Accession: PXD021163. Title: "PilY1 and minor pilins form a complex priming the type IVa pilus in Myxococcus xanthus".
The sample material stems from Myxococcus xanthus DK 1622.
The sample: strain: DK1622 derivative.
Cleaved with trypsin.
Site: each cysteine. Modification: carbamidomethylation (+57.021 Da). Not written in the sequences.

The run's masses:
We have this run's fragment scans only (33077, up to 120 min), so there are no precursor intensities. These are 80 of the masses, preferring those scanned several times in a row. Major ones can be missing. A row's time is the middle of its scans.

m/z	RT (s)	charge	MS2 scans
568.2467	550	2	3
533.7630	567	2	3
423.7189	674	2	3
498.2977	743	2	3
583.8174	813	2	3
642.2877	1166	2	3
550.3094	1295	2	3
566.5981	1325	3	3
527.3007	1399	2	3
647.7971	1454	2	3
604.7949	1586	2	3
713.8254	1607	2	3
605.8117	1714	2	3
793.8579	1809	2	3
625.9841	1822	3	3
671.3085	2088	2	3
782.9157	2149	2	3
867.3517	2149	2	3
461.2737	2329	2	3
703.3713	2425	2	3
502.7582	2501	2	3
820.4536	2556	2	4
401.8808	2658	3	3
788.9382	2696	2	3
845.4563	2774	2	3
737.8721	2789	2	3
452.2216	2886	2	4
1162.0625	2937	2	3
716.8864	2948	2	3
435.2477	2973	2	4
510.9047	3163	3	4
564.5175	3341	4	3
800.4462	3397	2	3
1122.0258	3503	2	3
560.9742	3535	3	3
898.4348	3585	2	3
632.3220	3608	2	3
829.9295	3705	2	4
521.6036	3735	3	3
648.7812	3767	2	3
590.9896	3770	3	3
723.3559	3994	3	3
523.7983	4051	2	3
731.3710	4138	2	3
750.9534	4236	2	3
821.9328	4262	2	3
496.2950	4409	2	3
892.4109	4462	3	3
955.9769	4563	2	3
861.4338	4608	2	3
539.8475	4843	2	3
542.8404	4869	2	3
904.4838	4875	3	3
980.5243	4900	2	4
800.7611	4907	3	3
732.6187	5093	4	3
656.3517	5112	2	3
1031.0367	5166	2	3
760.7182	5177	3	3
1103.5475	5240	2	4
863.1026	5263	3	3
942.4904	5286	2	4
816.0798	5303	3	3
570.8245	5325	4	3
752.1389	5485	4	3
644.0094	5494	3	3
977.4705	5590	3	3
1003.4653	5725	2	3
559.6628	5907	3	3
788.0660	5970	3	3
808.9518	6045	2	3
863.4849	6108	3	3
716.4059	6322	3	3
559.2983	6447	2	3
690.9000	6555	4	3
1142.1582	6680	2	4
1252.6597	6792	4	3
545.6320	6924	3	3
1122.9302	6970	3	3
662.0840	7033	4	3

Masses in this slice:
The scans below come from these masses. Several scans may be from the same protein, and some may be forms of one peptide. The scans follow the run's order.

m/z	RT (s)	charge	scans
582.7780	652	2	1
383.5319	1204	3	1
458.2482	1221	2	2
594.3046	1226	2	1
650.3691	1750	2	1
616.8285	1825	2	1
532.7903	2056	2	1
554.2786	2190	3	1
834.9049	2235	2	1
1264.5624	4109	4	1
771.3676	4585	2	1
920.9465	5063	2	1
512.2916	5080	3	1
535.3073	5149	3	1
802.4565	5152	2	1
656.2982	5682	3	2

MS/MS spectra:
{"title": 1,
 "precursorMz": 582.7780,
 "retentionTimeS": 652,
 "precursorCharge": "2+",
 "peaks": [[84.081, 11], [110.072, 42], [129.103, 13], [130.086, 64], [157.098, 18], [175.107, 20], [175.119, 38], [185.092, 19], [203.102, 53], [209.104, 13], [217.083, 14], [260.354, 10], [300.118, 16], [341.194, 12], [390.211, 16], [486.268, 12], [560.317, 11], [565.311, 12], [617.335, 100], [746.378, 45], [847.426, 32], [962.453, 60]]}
Candidate: TTDTEGGLSQR
Confidence: very high
Fragment annotation:
175.107,a2
175.119,y1
185.092,b2-H2O
203.102,b2
217.083,TD internal
300.118,b3-H2O
390.211,y3
486.268,y4-NH3
560.317,y5
617.335,y6
746.378,y7
847.426,y8
962.453,y9

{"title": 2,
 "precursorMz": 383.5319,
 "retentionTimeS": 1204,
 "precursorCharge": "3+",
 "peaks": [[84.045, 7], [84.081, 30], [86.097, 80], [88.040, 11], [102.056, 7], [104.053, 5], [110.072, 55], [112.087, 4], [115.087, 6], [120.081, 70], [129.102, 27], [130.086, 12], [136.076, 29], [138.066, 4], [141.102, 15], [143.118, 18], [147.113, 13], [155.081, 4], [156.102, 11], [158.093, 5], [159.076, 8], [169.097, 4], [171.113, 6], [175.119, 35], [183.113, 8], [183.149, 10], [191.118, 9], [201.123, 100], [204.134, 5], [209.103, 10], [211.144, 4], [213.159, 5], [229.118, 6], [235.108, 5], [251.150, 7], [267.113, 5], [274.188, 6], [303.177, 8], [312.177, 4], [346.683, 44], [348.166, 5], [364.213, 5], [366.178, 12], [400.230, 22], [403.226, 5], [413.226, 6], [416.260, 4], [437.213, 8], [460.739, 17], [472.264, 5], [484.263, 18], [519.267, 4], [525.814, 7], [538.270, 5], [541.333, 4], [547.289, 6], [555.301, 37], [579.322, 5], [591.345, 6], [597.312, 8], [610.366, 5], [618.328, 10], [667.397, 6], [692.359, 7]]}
Candidate: DIDLHAATHR
Confidence: very high
Fragment annotation:
86.097,immonium L/I
88.040,a1
110.072,immonium H
112.087,immonium R-NH3
158.093,y1-NH3
175.119,y1
201.123,a2
209.103,HA internal
229.118,b2
251.150,LH internal
312.177,y2
346.683,y6 2+
366.178,DLH internal
403.226,y7 2+
413.226,y3
437.213,DLHA internal
460.739,y8 2+
484.263,y4
538.270,y5-NH3
555.301,y5
692.359,y6

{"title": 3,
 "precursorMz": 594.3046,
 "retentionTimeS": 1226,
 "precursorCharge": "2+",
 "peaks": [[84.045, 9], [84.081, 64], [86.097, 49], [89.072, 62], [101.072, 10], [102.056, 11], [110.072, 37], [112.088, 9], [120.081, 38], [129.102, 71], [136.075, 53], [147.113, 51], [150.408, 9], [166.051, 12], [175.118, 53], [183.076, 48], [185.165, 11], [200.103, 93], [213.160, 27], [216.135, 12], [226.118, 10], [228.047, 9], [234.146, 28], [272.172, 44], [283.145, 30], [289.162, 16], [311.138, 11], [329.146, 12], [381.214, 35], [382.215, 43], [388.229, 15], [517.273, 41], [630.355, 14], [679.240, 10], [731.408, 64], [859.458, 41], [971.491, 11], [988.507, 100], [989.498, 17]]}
Candidate: AQEQTLENVR
Confidence: very high
Fragment annotation:
84.045,immonium E-H2O
86.097,immonium L/I
101.072,immonium Q
102.056,immonium E
112.088,immonium R-NH3
175.118,y1
183.076,b2-NH3
200.103,b2
311.138,b3-H2O
329.146,b3
388.229,y3
517.273,y4
630.355,y5
731.408,y6
859.458,y7
971.491,y8-NH3
988.507,y8

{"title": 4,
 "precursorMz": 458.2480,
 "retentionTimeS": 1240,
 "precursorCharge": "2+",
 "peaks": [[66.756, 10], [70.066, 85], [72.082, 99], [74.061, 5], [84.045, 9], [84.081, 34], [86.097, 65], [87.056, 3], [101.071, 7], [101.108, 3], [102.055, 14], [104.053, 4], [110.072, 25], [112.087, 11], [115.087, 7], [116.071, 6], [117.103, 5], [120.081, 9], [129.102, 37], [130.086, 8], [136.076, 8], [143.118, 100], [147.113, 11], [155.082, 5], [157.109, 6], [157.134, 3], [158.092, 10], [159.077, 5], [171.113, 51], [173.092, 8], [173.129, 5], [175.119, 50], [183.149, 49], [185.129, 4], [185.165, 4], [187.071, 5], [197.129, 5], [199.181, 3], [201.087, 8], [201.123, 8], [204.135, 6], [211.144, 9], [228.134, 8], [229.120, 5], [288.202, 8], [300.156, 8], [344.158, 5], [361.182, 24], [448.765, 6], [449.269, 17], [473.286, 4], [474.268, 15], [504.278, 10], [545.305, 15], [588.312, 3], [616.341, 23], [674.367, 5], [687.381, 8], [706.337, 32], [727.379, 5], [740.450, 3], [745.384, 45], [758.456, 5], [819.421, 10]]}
Candidate: AVEAALGER
Confidence: very high
Fragment annotation:
72.082,immonium V
84.045,immonium E-H2O
86.097,immonium L/I
102.055,immonium E
112.087,immonium R-NH3
143.118,a2
157.109,y1-H2O
157.134,AL-CO internal
158.092,y1-NH3
159.077,GE-CO internal
171.113,b2
173.092,EA-CO internal
175.119,y1
185.129,AL internal
187.071,GE internal
201.087,EA internal
201.123,VE-CO internal
229.120,VE internal
300.156,b3
344.158,y3-NH3
361.182,y3
474.268,y4
545.305,y5
616.341,y6
727.379,y7-H2O
745.384,y7

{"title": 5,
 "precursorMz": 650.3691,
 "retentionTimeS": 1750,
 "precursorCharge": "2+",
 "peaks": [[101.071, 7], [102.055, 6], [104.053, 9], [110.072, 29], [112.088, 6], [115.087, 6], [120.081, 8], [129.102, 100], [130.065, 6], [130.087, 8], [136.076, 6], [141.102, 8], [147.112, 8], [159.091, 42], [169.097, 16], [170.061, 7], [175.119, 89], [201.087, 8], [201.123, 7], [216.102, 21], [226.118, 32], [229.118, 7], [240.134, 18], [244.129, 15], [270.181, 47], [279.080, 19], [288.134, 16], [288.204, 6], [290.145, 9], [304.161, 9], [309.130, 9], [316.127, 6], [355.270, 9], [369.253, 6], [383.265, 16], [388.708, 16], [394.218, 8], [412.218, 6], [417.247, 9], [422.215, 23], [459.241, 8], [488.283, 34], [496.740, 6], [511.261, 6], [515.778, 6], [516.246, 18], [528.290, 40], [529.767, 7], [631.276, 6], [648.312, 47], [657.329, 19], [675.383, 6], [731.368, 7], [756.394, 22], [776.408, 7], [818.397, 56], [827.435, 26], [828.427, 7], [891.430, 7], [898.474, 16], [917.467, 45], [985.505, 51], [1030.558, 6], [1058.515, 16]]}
Candidate: VGLIVSSKPEDR
Confidence: very high
Fragment annotation:
102.055,immonium E
112.088,immonium R-NH3
129.102,a2
175.119,y1
270.181,b3
290.145,y2
355.270,a4
383.265,b4
459.241,y8 2+
515.778,y9 2+
516.246,y4
731.368,y6
818.397,y7
917.467,y8
1030.558,y9
Probable second peptide in the scan: WESAAVEPANAR [z=2] - b2 316.127, y5 528.290, y6 657.329, y7 756.394, y8 827.435, y9 898.474, y10 985.505

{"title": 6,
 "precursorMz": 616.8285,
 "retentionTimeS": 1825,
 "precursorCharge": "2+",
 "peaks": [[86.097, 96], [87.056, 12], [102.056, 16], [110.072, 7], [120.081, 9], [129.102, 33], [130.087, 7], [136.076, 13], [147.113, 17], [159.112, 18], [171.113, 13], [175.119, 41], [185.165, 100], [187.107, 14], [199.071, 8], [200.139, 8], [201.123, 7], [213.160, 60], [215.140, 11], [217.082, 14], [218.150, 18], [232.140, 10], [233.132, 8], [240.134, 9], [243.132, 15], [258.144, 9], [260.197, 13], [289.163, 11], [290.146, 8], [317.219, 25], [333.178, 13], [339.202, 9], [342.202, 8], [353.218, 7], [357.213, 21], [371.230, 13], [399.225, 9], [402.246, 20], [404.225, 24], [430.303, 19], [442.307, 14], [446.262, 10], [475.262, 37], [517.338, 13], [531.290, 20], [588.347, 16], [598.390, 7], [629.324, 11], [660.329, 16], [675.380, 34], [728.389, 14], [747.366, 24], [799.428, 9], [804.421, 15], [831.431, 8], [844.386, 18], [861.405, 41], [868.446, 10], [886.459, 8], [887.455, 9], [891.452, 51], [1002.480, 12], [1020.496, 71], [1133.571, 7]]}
Candidate: VLESESIAGATR
Confidence: very high
Fragment annotation:
86.097,immonium L/I
102.056,immonium E
175.119,y1
185.165,a2
199.071,ES-H2O internal
201.123,SI internal
213.160,b2
215.140,LE-CO internal
217.082,ES internal
243.132,LE internal
342.202,b3
404.225,y4
475.262,y5
588.347,y6
675.380,y7
804.421,y8
868.446,b9-H2O
886.459,b9
891.452,y9
1002.480,y10-H2O
1020.496,y10
1133.571,y11

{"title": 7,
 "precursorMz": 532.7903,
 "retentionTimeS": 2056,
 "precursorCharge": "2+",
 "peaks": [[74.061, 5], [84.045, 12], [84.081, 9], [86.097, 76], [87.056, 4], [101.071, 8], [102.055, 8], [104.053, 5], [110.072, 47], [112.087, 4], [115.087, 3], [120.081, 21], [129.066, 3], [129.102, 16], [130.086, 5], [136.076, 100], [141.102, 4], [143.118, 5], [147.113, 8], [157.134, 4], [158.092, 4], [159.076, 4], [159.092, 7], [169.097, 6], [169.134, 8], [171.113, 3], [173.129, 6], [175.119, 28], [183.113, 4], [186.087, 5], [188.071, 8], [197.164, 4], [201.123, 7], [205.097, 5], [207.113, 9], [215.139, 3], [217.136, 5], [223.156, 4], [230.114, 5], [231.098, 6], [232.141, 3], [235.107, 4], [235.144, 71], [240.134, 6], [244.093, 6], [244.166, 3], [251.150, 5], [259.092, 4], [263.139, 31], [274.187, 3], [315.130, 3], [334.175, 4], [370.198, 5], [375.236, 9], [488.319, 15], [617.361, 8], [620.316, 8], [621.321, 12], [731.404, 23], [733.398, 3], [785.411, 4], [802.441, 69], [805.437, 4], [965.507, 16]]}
Candidate: VYANELTVR
Confidence: very high
Fragment annotation:
74.061,immonium T
84.045,immonium E-H2O
86.097,immonium L/I
87.056,immonium N
102.055,immonium E
112.087,immonium R-NH3
136.076,immonium Y
158.092,y1-NH3
173.129,TV-CO internal
175.119,y1
183.113,TV-H2O internal
186.087,AN internal
201.123,TV internal
207.113,YA-CO internal
215.139,LT internal
235.107,YA internal
235.144,a2
244.093,NE internal
263.139,b2
274.187,y2
315.130,ANE internal
334.175,b3
375.236,y3
488.319,y4
617.361,y5
731.404,y6
785.411,y7-NH3
802.441,y7
965.507,y8

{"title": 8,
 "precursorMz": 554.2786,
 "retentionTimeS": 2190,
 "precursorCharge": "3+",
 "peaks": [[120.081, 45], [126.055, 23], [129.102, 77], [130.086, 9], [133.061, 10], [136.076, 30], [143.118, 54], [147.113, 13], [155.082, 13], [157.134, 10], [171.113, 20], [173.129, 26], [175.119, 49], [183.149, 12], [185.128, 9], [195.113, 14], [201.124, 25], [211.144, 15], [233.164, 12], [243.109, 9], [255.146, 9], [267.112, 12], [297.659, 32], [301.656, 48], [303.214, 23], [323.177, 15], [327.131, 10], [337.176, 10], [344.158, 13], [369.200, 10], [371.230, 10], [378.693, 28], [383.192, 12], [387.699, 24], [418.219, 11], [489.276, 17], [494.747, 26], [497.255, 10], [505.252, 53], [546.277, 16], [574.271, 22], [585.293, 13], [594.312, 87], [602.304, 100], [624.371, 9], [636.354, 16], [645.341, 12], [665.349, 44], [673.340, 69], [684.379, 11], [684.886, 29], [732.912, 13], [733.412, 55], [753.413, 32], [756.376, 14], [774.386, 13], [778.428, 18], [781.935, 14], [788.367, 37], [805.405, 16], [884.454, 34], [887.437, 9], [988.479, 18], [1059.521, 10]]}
Candidate: GLEHHVTVDAPSGWR
Confidence: very high
Fragment annotation:
143.118,a2
171.113,b2
175.119,y1
301.656,y5 2+
337.176,b6 2+
378.693,b7-H2O 2+
383.192,VDAP internal
387.699,b7 2+
418.219,y3
494.747,b9 2+
505.252,y4
546.277,a5
574.271,b5
602.304,y5
673.340,b6
756.376,b7-H2O
774.386,b7
788.367,y7
887.437,y8
988.479,b9
1059.521,b10

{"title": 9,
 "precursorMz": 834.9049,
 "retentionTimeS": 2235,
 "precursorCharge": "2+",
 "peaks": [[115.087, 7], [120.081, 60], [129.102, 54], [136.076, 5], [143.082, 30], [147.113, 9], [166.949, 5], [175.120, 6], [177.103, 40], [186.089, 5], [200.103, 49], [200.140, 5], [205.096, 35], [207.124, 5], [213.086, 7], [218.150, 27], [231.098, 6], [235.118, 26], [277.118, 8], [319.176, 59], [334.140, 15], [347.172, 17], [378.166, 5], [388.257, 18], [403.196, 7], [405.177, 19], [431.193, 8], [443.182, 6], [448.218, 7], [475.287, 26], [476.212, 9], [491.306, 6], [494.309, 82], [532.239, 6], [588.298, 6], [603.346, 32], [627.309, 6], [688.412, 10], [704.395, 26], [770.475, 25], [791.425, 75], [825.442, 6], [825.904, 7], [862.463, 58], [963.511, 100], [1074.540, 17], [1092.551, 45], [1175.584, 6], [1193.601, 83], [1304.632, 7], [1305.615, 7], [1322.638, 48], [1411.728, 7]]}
Candidate: AAGFETETASTGASGLAK
Confidence: very high
Fragment annotation:
115.087,a2
120.081,immonium F
129.102,y1-H2O
143.082,b2
147.113,y1
177.103,GF-CO internal
200.103,b3
200.140,y2-H2O
205.096,GF internal
213.086,ET-H2O internal
218.150,y2
231.098,ET internal
277.118,FE internal
319.176,a4
334.140,GFE internal
347.172,b4
378.166,FET internal
388.257,y4
405.177,AGFE internal
448.218,a5
475.287,y5
476.212,b5
588.298,y13-H2O 2+
603.346,y7
704.395,y8
791.425,y9
825.904,prec-H2O 2+
862.463,y10
963.511,y11
1074.540,y12-H2O
1092.551,y12
1175.584,y13-H2O
1193.601,y13
1304.632,y14-H2O
1305.615,y14-NH3
1322.638,y14

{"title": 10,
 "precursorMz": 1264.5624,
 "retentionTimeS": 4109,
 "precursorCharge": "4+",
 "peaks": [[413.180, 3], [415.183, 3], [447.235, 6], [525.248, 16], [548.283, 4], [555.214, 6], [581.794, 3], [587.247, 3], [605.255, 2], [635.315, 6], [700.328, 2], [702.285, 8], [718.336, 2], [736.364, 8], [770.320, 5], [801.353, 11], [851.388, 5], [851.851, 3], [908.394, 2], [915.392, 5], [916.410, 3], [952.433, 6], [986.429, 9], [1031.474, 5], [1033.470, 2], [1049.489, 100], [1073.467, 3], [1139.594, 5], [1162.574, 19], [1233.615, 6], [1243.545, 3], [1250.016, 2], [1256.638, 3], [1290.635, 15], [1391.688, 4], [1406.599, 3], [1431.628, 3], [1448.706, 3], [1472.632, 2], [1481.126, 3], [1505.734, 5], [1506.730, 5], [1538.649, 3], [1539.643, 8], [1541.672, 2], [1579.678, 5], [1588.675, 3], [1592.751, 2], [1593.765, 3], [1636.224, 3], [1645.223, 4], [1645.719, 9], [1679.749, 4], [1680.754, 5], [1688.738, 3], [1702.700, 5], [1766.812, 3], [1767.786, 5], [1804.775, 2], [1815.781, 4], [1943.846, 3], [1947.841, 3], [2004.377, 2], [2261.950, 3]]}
Candidate: not identified

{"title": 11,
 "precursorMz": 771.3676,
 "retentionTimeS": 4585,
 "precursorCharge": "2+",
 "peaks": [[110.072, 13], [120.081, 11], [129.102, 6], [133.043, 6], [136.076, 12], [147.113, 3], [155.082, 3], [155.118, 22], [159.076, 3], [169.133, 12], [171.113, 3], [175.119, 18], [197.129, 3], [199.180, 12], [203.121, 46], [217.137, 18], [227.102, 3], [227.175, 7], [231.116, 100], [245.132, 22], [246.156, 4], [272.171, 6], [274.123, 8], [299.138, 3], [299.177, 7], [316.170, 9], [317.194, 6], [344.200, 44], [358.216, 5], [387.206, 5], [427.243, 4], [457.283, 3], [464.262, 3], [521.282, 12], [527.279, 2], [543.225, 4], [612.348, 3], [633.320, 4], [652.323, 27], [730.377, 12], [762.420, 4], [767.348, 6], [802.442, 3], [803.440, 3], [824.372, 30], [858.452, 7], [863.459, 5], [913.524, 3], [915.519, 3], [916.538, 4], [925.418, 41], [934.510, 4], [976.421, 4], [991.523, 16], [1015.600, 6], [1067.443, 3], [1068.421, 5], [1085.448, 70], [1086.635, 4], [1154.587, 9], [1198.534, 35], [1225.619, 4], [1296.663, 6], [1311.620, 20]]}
Candidate: VMLLCTGDMGFAAR
Confidence: very high
Fragment annotation:
120.081,immonium F
133.043,immonium C(cam)
159.076,TG internal
175.119,y1
199.180,LL-CO internal
203.121,a2
217.137,ML-CO internal
227.175,LL internal
231.116,b2
245.132,ML internal
246.156,y2
274.123,LC internal
317.194,y3
344.200,b3
358.216,MLL internal
387.206,LLC internal
457.283,b4
464.262,y4
521.282,y5
543.225,y10 2+
652.323,y6
767.348,y7
824.372,y8
925.418,y9
1067.443,y10-H2O
1068.421,y10-NH3
1085.448,y10
1198.534,y11
1311.620,y12

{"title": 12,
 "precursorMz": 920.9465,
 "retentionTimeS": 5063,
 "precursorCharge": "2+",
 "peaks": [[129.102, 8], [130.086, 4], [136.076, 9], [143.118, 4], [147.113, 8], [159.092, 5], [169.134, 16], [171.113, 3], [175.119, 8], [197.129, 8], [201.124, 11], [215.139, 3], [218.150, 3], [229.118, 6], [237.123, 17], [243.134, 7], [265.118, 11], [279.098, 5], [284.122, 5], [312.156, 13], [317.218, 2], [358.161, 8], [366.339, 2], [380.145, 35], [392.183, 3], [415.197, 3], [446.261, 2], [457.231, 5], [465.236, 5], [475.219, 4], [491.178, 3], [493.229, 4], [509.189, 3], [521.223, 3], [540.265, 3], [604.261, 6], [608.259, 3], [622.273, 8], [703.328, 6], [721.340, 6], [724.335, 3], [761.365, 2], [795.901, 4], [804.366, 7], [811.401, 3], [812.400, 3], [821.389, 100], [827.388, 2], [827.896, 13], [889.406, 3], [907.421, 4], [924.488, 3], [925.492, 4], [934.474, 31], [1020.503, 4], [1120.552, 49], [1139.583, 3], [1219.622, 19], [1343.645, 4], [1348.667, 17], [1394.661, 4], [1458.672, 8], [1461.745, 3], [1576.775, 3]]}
Candidate: TYDIEVWLPGQNSYR
Confidence: very high
Fragment annotation:
136.076,immonium Y
159.092,immonium W
175.119,y1
201.124,DI-CO internal
215.139,IE-CO internal
229.118,DI internal
237.123,a2
243.134,IE internal
265.118,b2
279.098,YD internal
358.161,DIE internal
380.145,b3
392.183,YDI internal
415.197,EVW internal
457.231,DIEV internal
465.236,a4
475.219,b4-H2O
493.229,b4
521.223,YDIE internal
604.261,b5-H2O
622.273,b5
703.328,b6-H2O
721.340,b6
724.335,y6
804.366,y7-NH3
821.389,y7
889.406,b7-H2O
907.421,b7
934.474,y8
1020.503,b8
1120.552,y9
1219.622,y10
1348.667,y11
1461.745,y12
1576.775,y13

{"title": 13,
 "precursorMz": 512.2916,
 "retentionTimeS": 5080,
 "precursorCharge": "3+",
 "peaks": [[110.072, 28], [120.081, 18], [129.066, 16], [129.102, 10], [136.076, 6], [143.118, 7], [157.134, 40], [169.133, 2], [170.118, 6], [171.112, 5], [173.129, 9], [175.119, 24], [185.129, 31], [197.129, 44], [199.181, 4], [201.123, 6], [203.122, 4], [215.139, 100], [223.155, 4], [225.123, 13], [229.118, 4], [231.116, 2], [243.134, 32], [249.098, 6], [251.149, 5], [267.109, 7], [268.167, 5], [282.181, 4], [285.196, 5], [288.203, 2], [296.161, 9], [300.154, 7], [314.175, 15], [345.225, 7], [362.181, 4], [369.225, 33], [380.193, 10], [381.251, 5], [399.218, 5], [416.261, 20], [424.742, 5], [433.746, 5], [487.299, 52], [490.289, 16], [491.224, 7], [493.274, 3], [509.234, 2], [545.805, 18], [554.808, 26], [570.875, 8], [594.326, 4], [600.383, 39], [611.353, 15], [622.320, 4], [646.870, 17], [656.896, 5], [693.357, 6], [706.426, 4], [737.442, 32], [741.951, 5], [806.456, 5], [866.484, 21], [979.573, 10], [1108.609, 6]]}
Candidate: EIALELEHLAAGIR
Confidence: very high
Fragment annotation:
110.072,immonium H
129.066,AG internal
143.118,GI-CO internal
157.134,IA-CO internal
171.112,GI internal
175.119,y1
185.129,IA internal
215.139,a2
223.155,HL-CO internal
225.123,b2-H2O
243.134,b2
249.098,EH-H2O internal
251.149,HL internal
267.109,EH internal
288.203,y2
296.161,b3-H2O
314.175,b3
345.225,y3
362.181,LEH-H2O internal
369.225,y7 2+
380.193,LEH internal
416.261,y4
424.742,y8-H2O 2+
433.746,y8 2+
487.299,y5
490.289,y9 2+
493.274,LEHL internal
509.234,ELEH internal
545.805,y10-H2O 2+
554.808,y10 2+
600.383,y6
611.353,y11 2+
646.870,y12 2+
737.442,y7
866.484,y8
979.573,y9
1108.609,y10

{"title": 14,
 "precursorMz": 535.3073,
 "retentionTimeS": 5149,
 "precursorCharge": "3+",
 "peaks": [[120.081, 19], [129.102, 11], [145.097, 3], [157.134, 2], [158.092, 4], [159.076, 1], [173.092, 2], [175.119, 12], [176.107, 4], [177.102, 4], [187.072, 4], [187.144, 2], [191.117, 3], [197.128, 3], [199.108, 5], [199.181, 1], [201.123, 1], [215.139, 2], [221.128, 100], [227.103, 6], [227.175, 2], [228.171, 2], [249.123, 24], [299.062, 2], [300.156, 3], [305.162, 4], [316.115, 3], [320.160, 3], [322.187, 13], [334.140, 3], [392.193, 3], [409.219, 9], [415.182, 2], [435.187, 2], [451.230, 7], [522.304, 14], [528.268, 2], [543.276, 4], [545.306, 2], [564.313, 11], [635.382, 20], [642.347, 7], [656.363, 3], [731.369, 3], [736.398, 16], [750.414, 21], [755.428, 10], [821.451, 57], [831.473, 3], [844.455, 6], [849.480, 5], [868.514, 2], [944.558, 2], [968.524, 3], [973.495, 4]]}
Candidate: VKGEEVLLTALEFR
Confidence: very high
Fragment annotation:
120.081,immonium F
158.092,y1-NH3
175.119,y1
199.108,b4-NH3 2+
228.171,b2
305.162,y2-NH3
316.115,GEE internal
322.187,y2
415.182,GEEV internal
451.230,y3
543.276,b5
564.313,y4
642.347,b6
736.398,y6
755.428,b7
831.473,y7-H2O
849.480,y7
868.514,b8
944.558,y8-H2O
Probable second peptide in the scan: TFADLLSFR [z=2] - b2 249.123, b3 320.160, y3 409.219, b4 435.187, y4 522.304, y5 635.382, y6 750.414, y7 821.451, y8 968.524

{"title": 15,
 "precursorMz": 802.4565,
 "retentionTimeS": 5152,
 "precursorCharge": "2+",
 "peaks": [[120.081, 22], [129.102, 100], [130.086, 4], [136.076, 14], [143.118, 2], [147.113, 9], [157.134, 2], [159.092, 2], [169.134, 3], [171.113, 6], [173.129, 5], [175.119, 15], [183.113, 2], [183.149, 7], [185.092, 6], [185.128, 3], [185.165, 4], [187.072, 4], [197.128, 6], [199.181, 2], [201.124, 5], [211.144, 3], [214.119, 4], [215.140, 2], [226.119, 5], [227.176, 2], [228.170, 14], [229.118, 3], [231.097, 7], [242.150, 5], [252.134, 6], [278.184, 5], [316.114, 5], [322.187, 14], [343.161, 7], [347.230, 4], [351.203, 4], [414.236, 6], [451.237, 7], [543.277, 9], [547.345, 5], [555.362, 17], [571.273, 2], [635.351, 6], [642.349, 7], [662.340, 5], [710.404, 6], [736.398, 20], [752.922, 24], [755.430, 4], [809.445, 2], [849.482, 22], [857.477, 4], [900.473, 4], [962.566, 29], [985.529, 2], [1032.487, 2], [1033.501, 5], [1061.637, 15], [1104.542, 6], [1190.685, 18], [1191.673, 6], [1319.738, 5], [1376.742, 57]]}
Same neutral mass as scan 14, at another charge and at about the same time. The peaks in common include scan 14's b2, b5, b6, b7, y1, y2, y6 and y7.
Candidate: VKGEEVLLTALEFR
Confidence: very high
Fragment annotation:
120.081,immonium F
157.134,AL-CO internal
175.119,y1
185.128,AL internal
187.072,GE internal
197.128,LT-H2O internal
199.181,LL-CO internal
201.124,EV-CO internal
211.144,b2-NH3
215.140,LT internal
227.176,LL internal
228.170,b2
229.118,EV internal
316.114,GEE internal
322.187,y2
414.236,b4
543.277,b5
635.351,y5
642.349,b6
736.398,y6
752.922,y13 2+
755.430,b7
849.482,y7
962.566,y8
1061.637,y9
1190.685,y10
1376.742,y12

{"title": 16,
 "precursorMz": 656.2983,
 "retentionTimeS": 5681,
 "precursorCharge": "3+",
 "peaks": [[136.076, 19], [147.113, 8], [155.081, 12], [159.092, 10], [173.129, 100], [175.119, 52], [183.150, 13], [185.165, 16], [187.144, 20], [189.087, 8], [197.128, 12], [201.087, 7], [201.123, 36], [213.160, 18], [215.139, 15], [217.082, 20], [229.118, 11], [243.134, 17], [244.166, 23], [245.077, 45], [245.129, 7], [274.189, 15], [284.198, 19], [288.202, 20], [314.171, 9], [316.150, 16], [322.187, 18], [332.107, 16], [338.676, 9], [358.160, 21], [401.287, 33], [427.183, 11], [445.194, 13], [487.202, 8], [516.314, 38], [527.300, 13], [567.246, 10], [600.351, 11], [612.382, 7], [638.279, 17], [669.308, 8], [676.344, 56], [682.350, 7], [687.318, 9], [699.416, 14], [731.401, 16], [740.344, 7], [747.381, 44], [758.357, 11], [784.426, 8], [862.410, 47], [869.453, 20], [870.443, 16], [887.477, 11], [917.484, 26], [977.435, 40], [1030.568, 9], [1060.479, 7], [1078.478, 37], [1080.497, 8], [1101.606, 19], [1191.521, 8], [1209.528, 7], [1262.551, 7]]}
Candidate: SLDELEAMTDDACDILR
Confidence: very high
Fragment annotation:
173.129,a2
175.119,y1
189.087,TD-CO internal
201.087,EA internal
201.123,b2
215.139,EL-CO internal
217.082,TD internal
229.118,LD internal
243.134,EL internal
245.077,DE internal
288.202,y2
314.171,LEA internal
316.150,b3
332.107,TDD internal
338.676,y5 2+
358.160,LDE internal
401.287,y3
427.183,b4-H2O
445.194,b4
487.202,DELE internal
516.314,y4
669.308,b6-H2O
676.344,y5
687.318,b6
740.344,b7-H2O
747.381,y6
758.357,b7
862.410,y7
977.435,y8
1060.479,y9-H2O
1078.478,y9
1191.521,y10-H2O
1209.528,y10
1262.551,y11-H2O

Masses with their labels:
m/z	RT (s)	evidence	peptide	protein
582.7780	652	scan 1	TTDTEGGLSQR	smc
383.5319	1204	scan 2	DIDLHAATHR	smc
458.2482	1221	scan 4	AVEAALGER	smc
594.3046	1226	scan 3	AQEQTLENVR	smc
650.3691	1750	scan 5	VGLIVSSKPEDR	smc
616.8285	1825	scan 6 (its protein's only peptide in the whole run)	VLESESIAGATR	Enoyl-CoA hydratase/isomerase family protein (Q1DAR0) (rests on one peptide)
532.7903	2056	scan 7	VYANELTVR	Peptidase, M61 (Glycyl aminopeptidase) family (Q1D977)
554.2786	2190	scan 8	GLEHHVTVDAPSGWR	Peptidase, M61 (Glycyl aminopeptidase) family (Q1D977)
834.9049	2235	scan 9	AAGFETETASTGASGLAK	phoP1
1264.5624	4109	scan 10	unlabelled	-
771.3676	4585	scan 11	VMLLCTGDMGFAAR	serS
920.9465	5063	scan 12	TYDIEVWLPGQNSYR	serS
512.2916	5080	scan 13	EIALELEHLAAGIR	smc
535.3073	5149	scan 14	VKGEEVLLTALEFR	phoP1
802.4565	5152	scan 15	VKGEEVLLTALEFR	phoP1
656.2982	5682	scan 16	SLDELEAMTDDACDILR	serS

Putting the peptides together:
- Scans 1, 2, 3, 4, 5 and 13: 6 peptides of Chromosome partition protein Smc (smc, Q1D2R5). These scans cover residues 150-161, 228-237, 432-441, 547-555, 875-885 and 940-953 of its 1200 residues.
- Scans 7 and 8: 2 peptides of Peptidase, M61 (Glycyl aminopeptidase) family (MXAN_2577, Q1D977). These scans cover residues 91-99 and 124-138 of its 591 residues.
- Scans 9, 14 and 15: 2 peptides of DNA-binding response regulator phoP1 (phoP1, Q1D334). These scans cover residues 23-40 and 148-161 of its 226 residues.
- Scans 11, 12 and 16: 3 peptides of Serine--tRNA ligase (serS, Q1DAZ4). These scans cover residues 295-311, 319-332 and 334-348 of its 426 residues.